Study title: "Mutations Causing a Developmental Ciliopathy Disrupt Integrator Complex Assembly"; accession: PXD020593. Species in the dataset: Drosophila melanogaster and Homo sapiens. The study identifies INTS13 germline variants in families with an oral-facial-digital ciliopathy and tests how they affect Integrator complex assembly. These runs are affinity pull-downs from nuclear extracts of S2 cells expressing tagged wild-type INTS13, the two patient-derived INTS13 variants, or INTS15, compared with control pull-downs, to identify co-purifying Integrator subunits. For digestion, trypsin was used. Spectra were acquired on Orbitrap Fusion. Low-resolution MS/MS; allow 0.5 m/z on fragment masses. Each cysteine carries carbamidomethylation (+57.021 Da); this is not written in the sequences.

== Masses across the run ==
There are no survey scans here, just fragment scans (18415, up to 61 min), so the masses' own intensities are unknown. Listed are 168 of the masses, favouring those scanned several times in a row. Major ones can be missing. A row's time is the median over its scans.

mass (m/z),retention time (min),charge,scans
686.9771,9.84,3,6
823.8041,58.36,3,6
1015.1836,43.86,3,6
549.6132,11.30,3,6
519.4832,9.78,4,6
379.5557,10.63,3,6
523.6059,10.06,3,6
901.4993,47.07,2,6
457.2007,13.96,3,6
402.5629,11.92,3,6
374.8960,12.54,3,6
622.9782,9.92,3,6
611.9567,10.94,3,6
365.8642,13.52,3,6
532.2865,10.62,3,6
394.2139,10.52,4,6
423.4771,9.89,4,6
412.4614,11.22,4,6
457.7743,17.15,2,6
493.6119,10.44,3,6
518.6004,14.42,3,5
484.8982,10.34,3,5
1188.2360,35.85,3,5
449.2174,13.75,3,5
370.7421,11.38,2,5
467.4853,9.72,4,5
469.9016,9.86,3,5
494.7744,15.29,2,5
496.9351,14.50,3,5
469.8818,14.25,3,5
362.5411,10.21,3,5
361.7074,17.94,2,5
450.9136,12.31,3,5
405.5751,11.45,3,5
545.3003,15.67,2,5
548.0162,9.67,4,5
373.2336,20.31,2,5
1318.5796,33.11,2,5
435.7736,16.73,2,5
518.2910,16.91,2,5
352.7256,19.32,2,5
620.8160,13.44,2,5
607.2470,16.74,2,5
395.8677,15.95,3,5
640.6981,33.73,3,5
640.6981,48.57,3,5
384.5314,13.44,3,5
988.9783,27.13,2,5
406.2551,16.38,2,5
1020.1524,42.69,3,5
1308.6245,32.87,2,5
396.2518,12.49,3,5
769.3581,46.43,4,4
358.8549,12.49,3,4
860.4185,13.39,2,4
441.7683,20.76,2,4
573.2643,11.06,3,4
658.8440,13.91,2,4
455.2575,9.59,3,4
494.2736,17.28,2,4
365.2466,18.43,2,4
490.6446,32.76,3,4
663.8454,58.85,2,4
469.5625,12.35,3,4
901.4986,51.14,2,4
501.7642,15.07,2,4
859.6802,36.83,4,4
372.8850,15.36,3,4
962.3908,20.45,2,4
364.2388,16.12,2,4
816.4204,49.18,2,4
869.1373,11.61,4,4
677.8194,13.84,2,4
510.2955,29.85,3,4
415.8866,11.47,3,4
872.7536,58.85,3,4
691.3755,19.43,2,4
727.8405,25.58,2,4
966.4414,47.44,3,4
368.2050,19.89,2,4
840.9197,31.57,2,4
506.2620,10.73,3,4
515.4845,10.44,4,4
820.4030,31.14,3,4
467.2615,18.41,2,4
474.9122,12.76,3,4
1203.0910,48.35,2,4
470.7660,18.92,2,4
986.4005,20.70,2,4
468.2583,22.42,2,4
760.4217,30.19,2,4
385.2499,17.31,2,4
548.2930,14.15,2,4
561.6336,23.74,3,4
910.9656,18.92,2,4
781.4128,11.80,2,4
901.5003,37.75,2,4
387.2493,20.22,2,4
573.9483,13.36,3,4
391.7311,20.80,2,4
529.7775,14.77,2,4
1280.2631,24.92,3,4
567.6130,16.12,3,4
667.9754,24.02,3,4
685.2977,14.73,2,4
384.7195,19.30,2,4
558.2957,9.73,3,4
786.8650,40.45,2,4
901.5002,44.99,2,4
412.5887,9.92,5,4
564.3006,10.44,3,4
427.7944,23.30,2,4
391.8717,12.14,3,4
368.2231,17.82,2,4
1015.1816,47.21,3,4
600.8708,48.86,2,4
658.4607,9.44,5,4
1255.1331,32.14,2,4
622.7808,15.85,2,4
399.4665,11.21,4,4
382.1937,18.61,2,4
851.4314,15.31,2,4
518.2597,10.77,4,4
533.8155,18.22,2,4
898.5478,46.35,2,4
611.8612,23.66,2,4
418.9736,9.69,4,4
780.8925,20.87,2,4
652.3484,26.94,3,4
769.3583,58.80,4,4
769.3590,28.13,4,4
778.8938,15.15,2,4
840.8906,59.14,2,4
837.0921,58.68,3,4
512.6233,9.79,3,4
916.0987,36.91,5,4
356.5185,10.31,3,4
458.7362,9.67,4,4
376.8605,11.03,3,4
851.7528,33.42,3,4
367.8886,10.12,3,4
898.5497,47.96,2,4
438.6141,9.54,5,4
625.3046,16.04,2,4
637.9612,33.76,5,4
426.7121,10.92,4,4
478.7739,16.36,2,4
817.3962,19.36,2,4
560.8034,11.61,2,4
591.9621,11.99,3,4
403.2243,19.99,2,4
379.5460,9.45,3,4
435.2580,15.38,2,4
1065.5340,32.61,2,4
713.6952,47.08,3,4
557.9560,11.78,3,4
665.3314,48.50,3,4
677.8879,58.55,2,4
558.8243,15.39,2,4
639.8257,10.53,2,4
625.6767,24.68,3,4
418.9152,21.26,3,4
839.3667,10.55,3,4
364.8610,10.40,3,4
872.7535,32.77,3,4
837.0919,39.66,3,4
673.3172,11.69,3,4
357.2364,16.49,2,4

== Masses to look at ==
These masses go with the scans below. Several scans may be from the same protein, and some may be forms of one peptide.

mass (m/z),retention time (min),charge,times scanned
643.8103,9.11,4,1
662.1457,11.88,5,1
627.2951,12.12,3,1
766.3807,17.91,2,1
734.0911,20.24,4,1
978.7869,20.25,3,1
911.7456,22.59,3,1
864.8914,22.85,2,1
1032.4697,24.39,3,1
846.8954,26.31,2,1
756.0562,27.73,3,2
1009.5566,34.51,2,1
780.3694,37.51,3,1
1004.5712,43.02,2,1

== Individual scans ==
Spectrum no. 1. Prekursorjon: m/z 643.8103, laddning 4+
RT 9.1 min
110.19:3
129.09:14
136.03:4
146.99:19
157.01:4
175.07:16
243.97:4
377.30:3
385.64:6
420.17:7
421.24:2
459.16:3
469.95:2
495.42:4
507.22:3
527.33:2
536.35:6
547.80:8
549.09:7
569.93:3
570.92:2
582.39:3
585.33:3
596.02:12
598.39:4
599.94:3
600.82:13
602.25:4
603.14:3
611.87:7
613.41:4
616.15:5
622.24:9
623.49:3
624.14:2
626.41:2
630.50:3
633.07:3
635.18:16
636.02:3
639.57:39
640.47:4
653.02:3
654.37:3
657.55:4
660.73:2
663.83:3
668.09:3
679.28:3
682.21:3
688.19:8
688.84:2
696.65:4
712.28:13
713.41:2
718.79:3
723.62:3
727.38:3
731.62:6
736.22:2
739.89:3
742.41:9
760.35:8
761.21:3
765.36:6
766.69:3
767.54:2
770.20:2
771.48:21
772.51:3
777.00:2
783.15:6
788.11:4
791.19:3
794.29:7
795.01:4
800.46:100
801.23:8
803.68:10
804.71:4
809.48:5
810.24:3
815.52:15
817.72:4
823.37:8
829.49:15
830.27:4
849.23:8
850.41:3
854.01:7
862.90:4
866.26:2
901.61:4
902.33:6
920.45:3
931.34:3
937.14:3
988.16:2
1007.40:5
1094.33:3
Rank 1: KPEDKGN(deam)GESSKPKDEMEVTHTK (80%)
From: MIP13707p (Caf1-105-RA, D0IQL0), if the peptide is right
Annotated peaks: 146.99 y1 +K | 585.33 y5 | 815.52 y22(3+) | 598.39 b5 | 129.09 y1-18 | 742.41 b14(2+) or a7 | 639.57 parent-18(4+) | 110.19 Imm-H

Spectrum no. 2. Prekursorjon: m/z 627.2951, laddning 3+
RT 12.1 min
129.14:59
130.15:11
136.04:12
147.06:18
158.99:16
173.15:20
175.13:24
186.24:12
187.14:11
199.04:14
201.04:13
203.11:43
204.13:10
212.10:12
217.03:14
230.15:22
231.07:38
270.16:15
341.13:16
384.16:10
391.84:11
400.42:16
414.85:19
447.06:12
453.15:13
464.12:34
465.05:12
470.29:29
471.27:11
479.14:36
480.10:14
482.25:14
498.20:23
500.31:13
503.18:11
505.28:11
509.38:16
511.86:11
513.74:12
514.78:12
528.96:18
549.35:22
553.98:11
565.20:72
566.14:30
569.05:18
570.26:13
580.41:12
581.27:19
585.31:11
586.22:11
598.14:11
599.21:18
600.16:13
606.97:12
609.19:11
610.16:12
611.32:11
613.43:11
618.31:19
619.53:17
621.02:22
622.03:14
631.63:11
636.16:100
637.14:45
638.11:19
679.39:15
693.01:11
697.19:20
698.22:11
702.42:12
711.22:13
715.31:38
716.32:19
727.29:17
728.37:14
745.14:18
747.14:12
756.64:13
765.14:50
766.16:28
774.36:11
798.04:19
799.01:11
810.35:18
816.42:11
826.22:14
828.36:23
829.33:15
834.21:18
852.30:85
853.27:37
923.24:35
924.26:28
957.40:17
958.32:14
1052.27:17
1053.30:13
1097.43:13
Rank 1: TETKPASIEASEATCER (99%)
From: MIP13707p (Caf1-105-RA, D0IQL0)
Annotated peaks: 175.13 y1 +R | 464.12 y3 +CE | 565.20 y4 +T | 636.16 y5 +A | 765.14 y6 +E | 852.30 y7 +S | 923.24 y8 +A | 231.07 b2 +TE | 715.31 b7 | 828.36 b8 +I | 414.85 b8(2+) | 957.40 b9 +E | 479.14 b9(2+) | 447.06 y3-17 | 203.11 a2 | 465.05 y3 M+1 | 566.14 y4 M+1 | 637.14 y5 M+1 | 716.32 b7 M+1 | 766.16 y6 M+1 | 829.33 b8 M+1 | 853.27 y7 M+1

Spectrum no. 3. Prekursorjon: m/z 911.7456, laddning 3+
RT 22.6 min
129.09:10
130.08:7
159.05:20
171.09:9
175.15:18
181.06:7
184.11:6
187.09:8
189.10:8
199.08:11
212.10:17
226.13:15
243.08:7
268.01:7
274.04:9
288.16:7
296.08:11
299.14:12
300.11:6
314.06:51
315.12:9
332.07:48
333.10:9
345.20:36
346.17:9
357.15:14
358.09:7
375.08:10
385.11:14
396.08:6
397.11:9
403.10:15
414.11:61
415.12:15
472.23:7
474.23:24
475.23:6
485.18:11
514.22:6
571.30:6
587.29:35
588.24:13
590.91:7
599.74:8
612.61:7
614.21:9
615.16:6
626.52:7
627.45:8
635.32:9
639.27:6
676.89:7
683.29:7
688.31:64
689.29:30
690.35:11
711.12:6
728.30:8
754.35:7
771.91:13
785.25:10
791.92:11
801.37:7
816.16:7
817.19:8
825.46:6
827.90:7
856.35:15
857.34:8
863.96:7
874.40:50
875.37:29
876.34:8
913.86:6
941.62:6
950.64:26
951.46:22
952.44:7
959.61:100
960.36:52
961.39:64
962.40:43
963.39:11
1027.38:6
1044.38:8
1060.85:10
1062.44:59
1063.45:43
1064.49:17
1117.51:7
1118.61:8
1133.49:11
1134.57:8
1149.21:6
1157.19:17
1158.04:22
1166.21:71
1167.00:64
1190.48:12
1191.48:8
Rank 1: ESDAPNSDPKDSGENGATSWTLEGLR (99%)
From: RNA polymerase II transcriptional coactivator (Ssb-c31a, Q9VLR5)
Annotated peaks: 175.15 y1 +R | 288.16 y2 +L | 345.20 y3 +G | 474.23 y4 +E | 587.29 y5 +L | 688.31 y6 +T | 874.40 y7 +W | 961.39 y8 +S | 1062.44 y9 +T | 1133.49 y10 +A | 1190.48 y11 +G | 959.61 y18(2+) | 1060.85 y20(2+) +SD | 1117.51 y21(2+) +N | 1166.21 y22(2+) +P | 332.07 b3 +ESD | 403.10 b4 +A | 614.21 b6 +PN | 816.16 b8 +SD | 199.08 b2-18 | 314.06 b3-18 | 385.11 b4-18 | 683.29 b7-18 | 791.92 b16-18(2+) | 189.10 a2 | 375.08 a4 | 159.05 Imm-W | 475.23 y4 M+1 | 588.24 y5 M+1 | 689.29 y6 M+1 | 875.37 y7 M+1 | 962.40 y8 M+1 | 1063.45 y9 M+1 | 1134.57 y10 M+1 | 1191.48 y11 M+1

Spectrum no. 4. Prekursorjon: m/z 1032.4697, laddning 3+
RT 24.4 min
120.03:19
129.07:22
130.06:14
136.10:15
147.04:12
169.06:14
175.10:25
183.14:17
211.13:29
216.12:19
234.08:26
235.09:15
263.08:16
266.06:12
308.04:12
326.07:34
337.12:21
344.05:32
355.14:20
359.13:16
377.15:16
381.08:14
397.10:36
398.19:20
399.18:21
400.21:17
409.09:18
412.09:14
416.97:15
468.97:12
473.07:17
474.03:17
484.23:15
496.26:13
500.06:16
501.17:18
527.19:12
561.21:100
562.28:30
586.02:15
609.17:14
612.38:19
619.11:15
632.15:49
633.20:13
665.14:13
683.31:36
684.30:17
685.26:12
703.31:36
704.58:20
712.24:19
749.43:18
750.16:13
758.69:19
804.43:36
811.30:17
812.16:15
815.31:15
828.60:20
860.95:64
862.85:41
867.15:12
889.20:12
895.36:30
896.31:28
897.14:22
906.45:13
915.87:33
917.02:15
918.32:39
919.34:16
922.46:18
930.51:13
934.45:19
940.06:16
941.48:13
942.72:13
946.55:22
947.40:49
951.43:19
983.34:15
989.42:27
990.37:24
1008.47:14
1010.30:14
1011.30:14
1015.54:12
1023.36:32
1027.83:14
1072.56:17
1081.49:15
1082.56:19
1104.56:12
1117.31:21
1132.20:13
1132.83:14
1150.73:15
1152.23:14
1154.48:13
Rank 1: EVDFQTLTTPAPAPEEEDDDPDAPDRPK (99%)
From: Transcription initiation factor TFIID subunit 5 (Taf5, P49846)
Annotated peaks: 147.04 y1 +K | 612.38 y5 | 683.31 y6 +A | 895.36 y8 +PD | 1010.30 y9 +D | 862.85 y15(2+) | 947.40 y17(2+) +PA | 1081.49 y20(2+) +TPA | 1132.20 y21(2+) +T | 918.32 y25(3+) | 344.05 b3 +EVD | 619.11 b5 +FQ | 934.45 b8 +TLT | 129.07 y1-18 | 326.07 b3-18 | 703.31 b6-17 | 815.31 b7-18 | 120.03 Imm-F | 684.30 y6 M+1

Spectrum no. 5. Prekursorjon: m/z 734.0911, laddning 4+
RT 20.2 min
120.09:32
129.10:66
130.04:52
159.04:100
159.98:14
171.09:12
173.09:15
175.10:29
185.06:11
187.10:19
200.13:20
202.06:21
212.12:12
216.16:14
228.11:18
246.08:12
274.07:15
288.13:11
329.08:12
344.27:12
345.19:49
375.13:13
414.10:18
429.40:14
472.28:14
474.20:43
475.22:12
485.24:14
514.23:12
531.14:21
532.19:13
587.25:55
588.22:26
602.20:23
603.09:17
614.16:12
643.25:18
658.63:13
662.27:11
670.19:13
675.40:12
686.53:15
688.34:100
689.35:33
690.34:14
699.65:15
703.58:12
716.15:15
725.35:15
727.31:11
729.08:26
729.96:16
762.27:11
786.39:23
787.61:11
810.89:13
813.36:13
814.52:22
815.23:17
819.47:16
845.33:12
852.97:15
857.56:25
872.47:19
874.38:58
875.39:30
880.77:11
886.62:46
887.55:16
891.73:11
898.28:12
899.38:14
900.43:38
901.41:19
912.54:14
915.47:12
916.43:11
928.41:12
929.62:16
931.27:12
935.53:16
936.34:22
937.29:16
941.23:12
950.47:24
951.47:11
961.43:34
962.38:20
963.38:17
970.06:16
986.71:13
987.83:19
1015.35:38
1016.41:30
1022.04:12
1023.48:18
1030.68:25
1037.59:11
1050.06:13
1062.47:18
Relative to scan 3, the neutral mass is about 200.12 Da heavier. Recurring here: scan 3's y2, y3, y4, y5, y6, y7, y8 and y9.
Rank 1: AKESDAPNSDPKDSGEN(deam)GATSWTLEGLR (60%); or AKESDAPN(deam)SDPKDSGENGATSWTLEGLR (30%)
From: RNA polymerase II transcriptional coactivator (Ssb-c31a, Q9VLR5)
Annotated peaks for the leading candidate: 175.10 y1 +R | 288.13 y2 +L | 345.19 y3 +G | 474.20 y4 +E | 587.25 y5 +L | 688.34 y6 +T | 874.38 y7 +W | 961.43 y8 +S | 1062.47 y9 +T | 200.13 b2 +AK | 329.08 b3 +E | 531.14 b5 +SD | 602.20 b6 +A | 813.36 b8 +PN | 900.43 b9 +S | 1015.35 b10 +D | 872.47 b17(2+) | 936.34 b19(2+) +GA | 159.04 Imm-W | 475.22 y4 M+1 | 588.22 y5 M+1 | 689.35 y6 M+1 | 875.39 y7 M+1 | 901.41 b9 M+1 | 962.38 y8 M+1 | 1016.41 b10 M+1

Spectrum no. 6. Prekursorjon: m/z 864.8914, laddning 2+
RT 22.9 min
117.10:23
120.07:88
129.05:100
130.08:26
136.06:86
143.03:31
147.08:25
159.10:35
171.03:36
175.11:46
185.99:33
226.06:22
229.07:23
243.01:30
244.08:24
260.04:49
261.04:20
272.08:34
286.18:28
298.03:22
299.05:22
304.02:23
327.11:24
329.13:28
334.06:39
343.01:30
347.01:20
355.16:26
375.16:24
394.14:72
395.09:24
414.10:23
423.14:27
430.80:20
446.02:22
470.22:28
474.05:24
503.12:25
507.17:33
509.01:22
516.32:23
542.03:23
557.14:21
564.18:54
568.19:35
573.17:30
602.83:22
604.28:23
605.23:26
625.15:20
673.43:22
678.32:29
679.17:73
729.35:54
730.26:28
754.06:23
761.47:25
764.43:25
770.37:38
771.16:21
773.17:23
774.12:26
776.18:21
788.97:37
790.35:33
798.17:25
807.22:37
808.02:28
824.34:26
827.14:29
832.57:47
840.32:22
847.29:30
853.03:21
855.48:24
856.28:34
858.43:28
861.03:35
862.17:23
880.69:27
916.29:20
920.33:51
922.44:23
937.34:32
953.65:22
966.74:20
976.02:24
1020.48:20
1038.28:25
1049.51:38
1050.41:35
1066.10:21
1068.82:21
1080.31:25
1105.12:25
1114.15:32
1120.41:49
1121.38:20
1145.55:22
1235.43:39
Rank 1: STTGFDAELQDGLSCK (99%)
From: Inosine-5'-monophosphate dehydrogenase (ras, Q07152)
Annotated peaks: 147.08 y1 +K | 394.14 y3 +SC | 507.17 y4 +L | 564.18 y5 +G | 679.17 y6 +D | 807.22 y7 +Q | 920.33 y8 +L | 1049.51 y9 +E | 1120.41 y10 +A | 1235.43 y11 +D | 347.01 b4 | 922.44 b9 | 129.05 y1-18 | 171.03 b2-18 | 272.08 b3-18 | 329.13 b4-18 | 120.07 Imm-F | 395.09 y3 M+1 | 1121.38 y10 M+1

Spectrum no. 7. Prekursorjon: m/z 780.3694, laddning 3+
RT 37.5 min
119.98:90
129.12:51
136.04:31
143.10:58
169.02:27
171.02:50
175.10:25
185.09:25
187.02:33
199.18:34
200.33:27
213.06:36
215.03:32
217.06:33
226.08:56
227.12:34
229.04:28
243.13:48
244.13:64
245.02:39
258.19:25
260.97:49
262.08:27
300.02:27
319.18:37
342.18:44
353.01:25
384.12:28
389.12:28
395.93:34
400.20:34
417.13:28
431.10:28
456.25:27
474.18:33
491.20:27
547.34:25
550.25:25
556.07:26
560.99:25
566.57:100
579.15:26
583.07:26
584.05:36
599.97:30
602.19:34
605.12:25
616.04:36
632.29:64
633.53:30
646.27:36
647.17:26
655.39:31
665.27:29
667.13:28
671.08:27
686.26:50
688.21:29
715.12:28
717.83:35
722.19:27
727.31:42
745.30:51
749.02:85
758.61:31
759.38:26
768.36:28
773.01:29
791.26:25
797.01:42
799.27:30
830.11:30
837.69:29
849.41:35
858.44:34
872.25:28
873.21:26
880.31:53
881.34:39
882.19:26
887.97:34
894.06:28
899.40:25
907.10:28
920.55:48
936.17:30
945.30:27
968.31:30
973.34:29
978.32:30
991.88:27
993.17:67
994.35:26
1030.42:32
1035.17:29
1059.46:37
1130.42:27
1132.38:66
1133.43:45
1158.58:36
Rank 1: AVMDLANFTPFPDEWTIEDK (90%)
From: REST corepressor (CoRest, Q59E36)
Annotated peaks: 605.12 y5 | 791.26 y6 +W | 920.55 y7 +E | 1035.17 y8 +D | 1132.38 y9 +P | 171.02 b2 +AV | 417.13 b4 +MD | 715.12 b7 +LAN | 945.30 b9-18 | 143.10 a2 | 389.12 a4 | 119.98 Imm-F | 1133.43 y9 M+1

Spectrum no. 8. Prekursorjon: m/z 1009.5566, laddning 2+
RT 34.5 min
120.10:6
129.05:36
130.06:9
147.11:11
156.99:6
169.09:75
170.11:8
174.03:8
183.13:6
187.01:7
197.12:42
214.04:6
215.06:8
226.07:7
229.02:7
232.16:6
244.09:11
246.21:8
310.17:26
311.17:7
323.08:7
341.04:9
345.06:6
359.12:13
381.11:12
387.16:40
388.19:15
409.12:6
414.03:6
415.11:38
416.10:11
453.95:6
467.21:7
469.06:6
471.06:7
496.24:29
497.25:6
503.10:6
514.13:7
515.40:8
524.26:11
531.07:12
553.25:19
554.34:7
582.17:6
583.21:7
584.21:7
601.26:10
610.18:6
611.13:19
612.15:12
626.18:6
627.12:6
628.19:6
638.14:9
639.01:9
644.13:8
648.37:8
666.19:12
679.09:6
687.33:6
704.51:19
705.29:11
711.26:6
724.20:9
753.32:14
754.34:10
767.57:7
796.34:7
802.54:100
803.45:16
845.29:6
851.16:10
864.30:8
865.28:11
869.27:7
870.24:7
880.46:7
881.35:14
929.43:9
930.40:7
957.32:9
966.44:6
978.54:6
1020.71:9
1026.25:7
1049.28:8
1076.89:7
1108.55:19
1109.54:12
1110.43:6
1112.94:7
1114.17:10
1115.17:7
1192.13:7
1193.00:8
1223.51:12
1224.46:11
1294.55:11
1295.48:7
Rank 1: (pyro)-QFGVPVIADGGIQSIGHIVK (99%)
From: Inosine-5'-monophosphate dehydrogenase (ras, Q07152)
Annotated peaks: 147.11 y1 +K | 359.12 y3 +IV | 496.24 y4 +H | 553.25 y5 +G | 666.19 y6 +I | 753.32 y7 +S | 881.35 y8 +Q | 1108.55 y11 +GGI | 1223.51 y12 +D | 1294.55 y13 +A | 704.51 y14(2+) +I | 802.54 y16(2+) +PV | 880.46 y18(2+) +GV | 415.11 b4 | 611.13 b6 +PV | 724.20 b7 +I | 129.05 y1-18 | 229.02 y2-17 | 341.04 y3-18 | 864.30 y8-17 | 387.16 a4 | 583.21 a6 | 120.10 Imm-F | 416.10 b4 M+1 | 497.25 y4 M+1 | 554.34 y5 M+1 | 1109.54 y11 M+1 | 1224.46 y12 M+1 | 1295.48 y13 M+1

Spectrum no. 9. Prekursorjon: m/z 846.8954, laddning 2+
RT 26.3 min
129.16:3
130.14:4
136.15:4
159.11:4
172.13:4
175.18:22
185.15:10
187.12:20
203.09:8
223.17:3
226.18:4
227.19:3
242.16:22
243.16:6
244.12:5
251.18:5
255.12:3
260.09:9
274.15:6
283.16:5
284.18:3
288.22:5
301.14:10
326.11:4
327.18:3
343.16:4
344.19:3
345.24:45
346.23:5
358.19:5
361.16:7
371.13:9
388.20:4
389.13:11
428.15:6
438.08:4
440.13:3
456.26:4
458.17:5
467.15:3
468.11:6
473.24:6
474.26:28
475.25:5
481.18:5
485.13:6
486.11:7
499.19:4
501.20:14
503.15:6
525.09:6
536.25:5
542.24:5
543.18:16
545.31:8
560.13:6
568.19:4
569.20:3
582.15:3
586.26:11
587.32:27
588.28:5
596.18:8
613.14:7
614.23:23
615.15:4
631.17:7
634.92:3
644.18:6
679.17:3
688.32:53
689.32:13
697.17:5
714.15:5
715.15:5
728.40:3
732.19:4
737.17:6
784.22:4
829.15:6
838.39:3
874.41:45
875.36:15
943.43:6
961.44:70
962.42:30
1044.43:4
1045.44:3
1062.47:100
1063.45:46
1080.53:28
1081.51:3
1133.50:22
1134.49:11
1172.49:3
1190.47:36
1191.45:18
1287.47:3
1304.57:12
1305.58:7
Compared with scan 3, the neutral mass is about 1040.44 Da lighter. Recurring here: scan 3's y4, y5, y6, y7, y8, y9, y10 and y11.
Rank 1: DSGENGATSWTLEGLR (99%)
From: RNA polymerase II transcriptional coactivator (Ssb-c31a, Q9VLR5)
Annotated peaks: 175.18 y1 +R | 288.22 y2 +L | 345.24 y3 +G | 474.26 y4 +E | 587.32 y5 +L | 688.32 y6 +T | 874.41 y7 +W | 961.44 y8 +S | 481.18 y8(2+) | 1062.47 y9 +T | 1133.50 y10 +A | 1190.47 y11 +G | 1304.57 y12 +N | 203.09 b2 +DS | 260.09 b3 +G | 389.13 b4 +E | 503.15 b5 +N | 560.13 b6 +G | 631.17 b7 +A | 732.19 b8 +T | 456.26 y4-18 | 943.43 y8-18 | 1044.43 y9-18 | 1172.49 y11-18 | 242.16 b3-18 | 371.13 b4-18 | 485.13 b5-18 | 486.11 b5-17 | 543.18 b6-17 | 613.14 b7-18 | 614.23 b7-17 | 714.15 b8-18 | 361.16 a4 | 159.11 Imm-W | 588.28 y5 M+1 | 615.15 b7-17 M+1 | 689.32 y6 M+1 | 875.36 y7 M+1 | 962.42 y8 M+1 | 1063.45 y9 M+1 | 1134.49 y10 M+1 | 1191.45 y11 M+1 | 1305.58 y12 M+1

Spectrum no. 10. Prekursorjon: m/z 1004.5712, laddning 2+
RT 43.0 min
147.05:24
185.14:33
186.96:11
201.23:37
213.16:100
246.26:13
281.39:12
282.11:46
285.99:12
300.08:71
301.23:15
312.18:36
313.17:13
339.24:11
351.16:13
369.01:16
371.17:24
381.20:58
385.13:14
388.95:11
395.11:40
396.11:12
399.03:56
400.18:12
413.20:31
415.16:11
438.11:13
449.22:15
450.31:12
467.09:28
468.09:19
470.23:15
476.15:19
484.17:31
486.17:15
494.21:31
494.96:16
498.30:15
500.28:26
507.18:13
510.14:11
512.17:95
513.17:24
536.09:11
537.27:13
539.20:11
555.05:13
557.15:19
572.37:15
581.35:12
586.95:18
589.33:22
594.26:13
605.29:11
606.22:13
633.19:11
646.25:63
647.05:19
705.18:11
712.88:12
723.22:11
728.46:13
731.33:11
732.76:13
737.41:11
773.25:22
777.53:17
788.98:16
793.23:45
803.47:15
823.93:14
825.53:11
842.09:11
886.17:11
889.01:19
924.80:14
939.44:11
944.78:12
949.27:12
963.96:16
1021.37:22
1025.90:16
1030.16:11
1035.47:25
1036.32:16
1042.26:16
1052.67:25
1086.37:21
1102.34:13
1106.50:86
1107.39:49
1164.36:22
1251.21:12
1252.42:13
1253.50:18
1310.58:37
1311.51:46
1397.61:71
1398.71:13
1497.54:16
Rank 1: VLVSLVSGFAELFGTELVK (99%)
From: Protein CLP1 homolog (cbc, Q7K284)
Annotated peaks: 147.05 y1 +K | 589.33 y5 | 646.25 y6 +G | 793.23 y7 +F | 1035.47 y9 +EL | 1106.50 y10 +A | 1253.50 y11 +F | 1310.58 y12 +G | 1397.61 y13 +S | 213.16 b2 +VL | 312.18 b3 +V | 399.03 b4 +S | 512.17 b5 +L | 470.23 y4-18 | 381.20 b4-18 | 494.21 b5-18 | 737.41 b8-18 | 185.14 a2 | 371.17 a4 | 400.18 b4 M+1 | 513.17 b5 M+1 | 1036.32 y9 M+1 | 1107.39 y10 M+1 | 1398.71 y13 M+1

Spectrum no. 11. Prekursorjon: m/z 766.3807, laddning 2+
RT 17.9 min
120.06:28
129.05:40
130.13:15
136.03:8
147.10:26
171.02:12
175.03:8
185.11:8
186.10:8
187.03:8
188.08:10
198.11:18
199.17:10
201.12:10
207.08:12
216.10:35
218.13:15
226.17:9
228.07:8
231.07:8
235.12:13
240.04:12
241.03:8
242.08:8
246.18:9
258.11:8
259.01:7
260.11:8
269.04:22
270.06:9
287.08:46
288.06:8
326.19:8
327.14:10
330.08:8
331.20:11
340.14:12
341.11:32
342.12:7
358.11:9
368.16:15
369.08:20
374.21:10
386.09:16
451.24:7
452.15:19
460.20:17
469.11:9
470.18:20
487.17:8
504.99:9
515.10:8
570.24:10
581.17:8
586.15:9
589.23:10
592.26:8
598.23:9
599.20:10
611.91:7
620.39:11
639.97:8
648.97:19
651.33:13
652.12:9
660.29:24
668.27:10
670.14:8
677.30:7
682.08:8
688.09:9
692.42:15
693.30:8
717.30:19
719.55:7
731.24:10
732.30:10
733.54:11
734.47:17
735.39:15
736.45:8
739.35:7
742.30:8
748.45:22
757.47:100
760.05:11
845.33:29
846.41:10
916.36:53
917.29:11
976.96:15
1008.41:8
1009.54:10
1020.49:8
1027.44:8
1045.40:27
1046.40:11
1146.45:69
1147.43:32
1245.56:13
Rank 1: QSAVTEANAAEELAK (99%)
From: Transcription initiation factor TFIID subunit 5 (Taf5, P49846)
Annotated peaks: 147.10 y1 +K | 218.13 y2 +A | 331.20 y3 +L | 460.20 y4 +E | 589.23 y5 +E | 660.29 y6 +A | 731.24 y7 +A | 845.33 y8 +N | 916.36 y9 +A | 1045.40 y10 +E | 1146.45 y11 +T | 1245.56 y12 +V | 216.10 b2 +QS | 287.08 b3 +A | 386.09 b4 +V | 487.17 b5 +T | 129.05 y1-18 | 1027.44 y10-18 | 269.04 b3-18 | 368.16 b4-18 | 369.08 b4-17 | 469.11 b5-18 | 470.18 b5-17 | 598.23 b6-18 | 599.20 b6-17 | 188.08 a2 | 358.11 a4 | 757.47 parent-18(2+) | 846.41 y8 M+1 | 917.29 y9 M+1 | 1046.40 y10 M+1 | 1147.43 y11 M+1

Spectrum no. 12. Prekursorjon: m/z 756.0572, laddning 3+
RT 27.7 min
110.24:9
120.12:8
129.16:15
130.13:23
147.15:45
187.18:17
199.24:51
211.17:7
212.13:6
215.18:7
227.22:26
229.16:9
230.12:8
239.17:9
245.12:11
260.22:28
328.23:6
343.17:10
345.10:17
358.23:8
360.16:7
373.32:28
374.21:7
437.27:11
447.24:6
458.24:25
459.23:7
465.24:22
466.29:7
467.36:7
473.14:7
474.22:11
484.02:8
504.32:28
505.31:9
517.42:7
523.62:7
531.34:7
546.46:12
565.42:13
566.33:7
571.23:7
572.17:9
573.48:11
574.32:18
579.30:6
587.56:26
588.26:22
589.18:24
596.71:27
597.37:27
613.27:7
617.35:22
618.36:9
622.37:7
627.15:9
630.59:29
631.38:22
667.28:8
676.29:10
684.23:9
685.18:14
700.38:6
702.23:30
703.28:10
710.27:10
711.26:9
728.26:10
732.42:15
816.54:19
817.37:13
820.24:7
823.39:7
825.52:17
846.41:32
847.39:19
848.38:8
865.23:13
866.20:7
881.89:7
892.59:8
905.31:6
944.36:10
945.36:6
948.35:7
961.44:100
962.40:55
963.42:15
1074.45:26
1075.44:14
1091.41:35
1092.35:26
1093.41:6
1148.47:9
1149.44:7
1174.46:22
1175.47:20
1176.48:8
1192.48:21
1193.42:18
Rank 1: EDVNLMMSSGQILGIRFLDK (95%)
From: Zinc finger and BTB domain-containing protein 14 (ZBTB14, O43829, Homo sapiens)
Annotated peaks: 147.15 y1 +K | 961.44 y8 | 1074.45 y9 +I | 630.59 y11(2+) +GQ | 458.24 b4 | 571.23 b5 +L | 702.23 b6 +M | 1192.48 b11 | 596.71 b11(2+) | 710.27 b13(2+) +IL | 684.23 b6-18 | 685.18 b6-17 | 523.62 b10-18(2+) | 1174.46 b11-18 | 245.12 b2 or y2-17 | 120.12 Imm-F | 459.23 b4 M+1 | 703.28 b6 M+1 | 962.40 y8 M+1 | 1075.44 y9 M+1 | 1175.47 b11-18 M+1 | 1193.42 b11 M+1

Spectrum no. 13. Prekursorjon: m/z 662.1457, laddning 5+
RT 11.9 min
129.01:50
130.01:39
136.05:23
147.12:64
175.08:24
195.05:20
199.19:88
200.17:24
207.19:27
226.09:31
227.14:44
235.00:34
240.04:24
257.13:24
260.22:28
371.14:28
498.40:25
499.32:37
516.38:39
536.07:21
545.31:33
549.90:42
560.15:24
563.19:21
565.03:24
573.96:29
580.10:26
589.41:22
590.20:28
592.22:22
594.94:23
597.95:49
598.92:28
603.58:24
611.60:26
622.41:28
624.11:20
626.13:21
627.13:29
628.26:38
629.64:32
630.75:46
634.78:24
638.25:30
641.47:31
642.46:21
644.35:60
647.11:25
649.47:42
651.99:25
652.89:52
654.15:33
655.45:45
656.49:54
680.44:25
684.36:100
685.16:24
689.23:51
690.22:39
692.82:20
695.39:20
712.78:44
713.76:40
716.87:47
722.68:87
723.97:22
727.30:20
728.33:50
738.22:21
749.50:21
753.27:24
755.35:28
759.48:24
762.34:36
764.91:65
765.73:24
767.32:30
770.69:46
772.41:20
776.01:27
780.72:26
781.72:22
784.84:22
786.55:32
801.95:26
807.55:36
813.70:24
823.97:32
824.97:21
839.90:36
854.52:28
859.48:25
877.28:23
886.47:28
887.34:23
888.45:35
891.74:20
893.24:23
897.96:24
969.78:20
Rank 1: none found

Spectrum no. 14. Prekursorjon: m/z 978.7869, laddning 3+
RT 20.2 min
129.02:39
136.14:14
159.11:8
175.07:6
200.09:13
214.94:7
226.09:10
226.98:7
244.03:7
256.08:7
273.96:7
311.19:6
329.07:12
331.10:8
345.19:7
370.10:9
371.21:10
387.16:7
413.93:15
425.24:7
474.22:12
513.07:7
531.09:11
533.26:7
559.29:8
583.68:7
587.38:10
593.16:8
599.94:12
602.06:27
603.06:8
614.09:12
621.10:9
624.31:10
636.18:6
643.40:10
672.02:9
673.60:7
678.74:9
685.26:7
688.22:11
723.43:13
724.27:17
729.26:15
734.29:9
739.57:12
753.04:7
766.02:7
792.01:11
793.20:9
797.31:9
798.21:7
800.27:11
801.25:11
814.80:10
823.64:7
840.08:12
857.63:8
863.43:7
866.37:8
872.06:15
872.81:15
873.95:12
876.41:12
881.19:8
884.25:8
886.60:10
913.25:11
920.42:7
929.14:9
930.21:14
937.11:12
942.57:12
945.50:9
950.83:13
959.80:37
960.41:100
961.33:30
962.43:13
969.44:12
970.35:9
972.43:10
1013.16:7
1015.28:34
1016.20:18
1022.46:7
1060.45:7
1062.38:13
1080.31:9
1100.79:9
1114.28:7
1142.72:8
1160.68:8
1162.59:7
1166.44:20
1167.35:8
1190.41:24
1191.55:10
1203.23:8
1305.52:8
Rank 1: AKESDAPNSDPKDSGEN(deam)GATSWTLEGLR with an M+1 precursor (75%); or AKESDAPN(deam)SDPKDSGENGATSWTLEGLR with an M+1 precursor (15%)
From: RNA polymerase II transcriptional coactivator (Ssb-c31a, Q9VLR5)
Annotated peaks for the leading candidate: 175.07 y1 +R | 345.19 y3 +GL | 474.22 y4 +E | 587.38 y5 +L | 688.22 y6 +T | 1062.38 y9 +TSW | 1190.41 y11 +GA | 1305.52 y12 +N(deam) | 960.41 y18(2+) | 1166.44 y22(2+) | 840.08 y24(3+) +DA | 200.09 b2 +AK | 329.07 b3 +E | 531.09 b5 +SD | 602.06 b6 +A | 1015.28 b10 | 814.80 b16(2+) | 513.07 b5-18 | 1114.28 b22-18(2+) | 678.74 y19(3+) or b13(2+) | 972.43 parent-18(3+) | 159.11 Imm-W | 603.06 b6 M+1 | 1016.20 b10 M+1 | 1191.55 y11 M+1

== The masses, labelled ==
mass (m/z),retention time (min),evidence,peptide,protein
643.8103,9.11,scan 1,KPEDKGN(deam)GESSKPKDEMEVTHTK (uncertain),"Caf1-105-RA, if the peptide is right"
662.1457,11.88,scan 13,no label,-
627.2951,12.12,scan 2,TETKPASIEASEATCER,Caf1-105-RA
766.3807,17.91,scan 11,QSAVTEANAAEELAK,Taf5
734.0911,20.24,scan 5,AKESDAPNSDPKDSGEN(deam)GATSWTLEGLR (site uncertain),Ssb-c31a
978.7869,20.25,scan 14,AKESDAPNSDPKDSGEN(deam)GATSWTLEGLR with an M+1 precursor (uncertain),Ssb-c31a
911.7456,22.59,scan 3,ESDAPNSDPKDSGENGATSWTLEGLR,Ssb-c31a
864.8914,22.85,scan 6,STTGFDAELQDGLSCK,ras
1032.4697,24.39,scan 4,EVDFQTLTTPAPAPEEEDDDPDAPDRPK,Taf5
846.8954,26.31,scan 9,DSGENGATSWTLEGLR,Ssb-c31a
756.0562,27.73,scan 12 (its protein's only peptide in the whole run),EDVNLMMSSGQILGIRFLDK,ZBTB14 (rests on one peptide)
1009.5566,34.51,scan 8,(pyro)-QFGVPVIADGGIQSIGHIVK,ras
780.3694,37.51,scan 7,AVMDLANFTPFPDEWTIEDK,CoRest
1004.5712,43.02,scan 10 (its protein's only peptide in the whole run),VLVSLVSGFAELFGTELVK,cbc (rests on one peptide)

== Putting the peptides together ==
- Scans 3, 5, 9 and 14: 3 peptides of RNA polymerase II transcriptional coactivator (Ssb-c31a, Q9VLR5). These scans cover residues 28-55 of its 110 residues.
- Scans 4 and 11: 2 peptides of Transcription initiation factor TFIID subunit 5 (Taf5, P49846). These scans cover residues 90-104 and 281-308 of its 704 residues.
- Scans 6 and 8: 2 peptides of Inosine-5'-monophosphate dehydrogenase (ras, Q07152). These scans cover residues 28-43 and 375-394 of its 537 residues.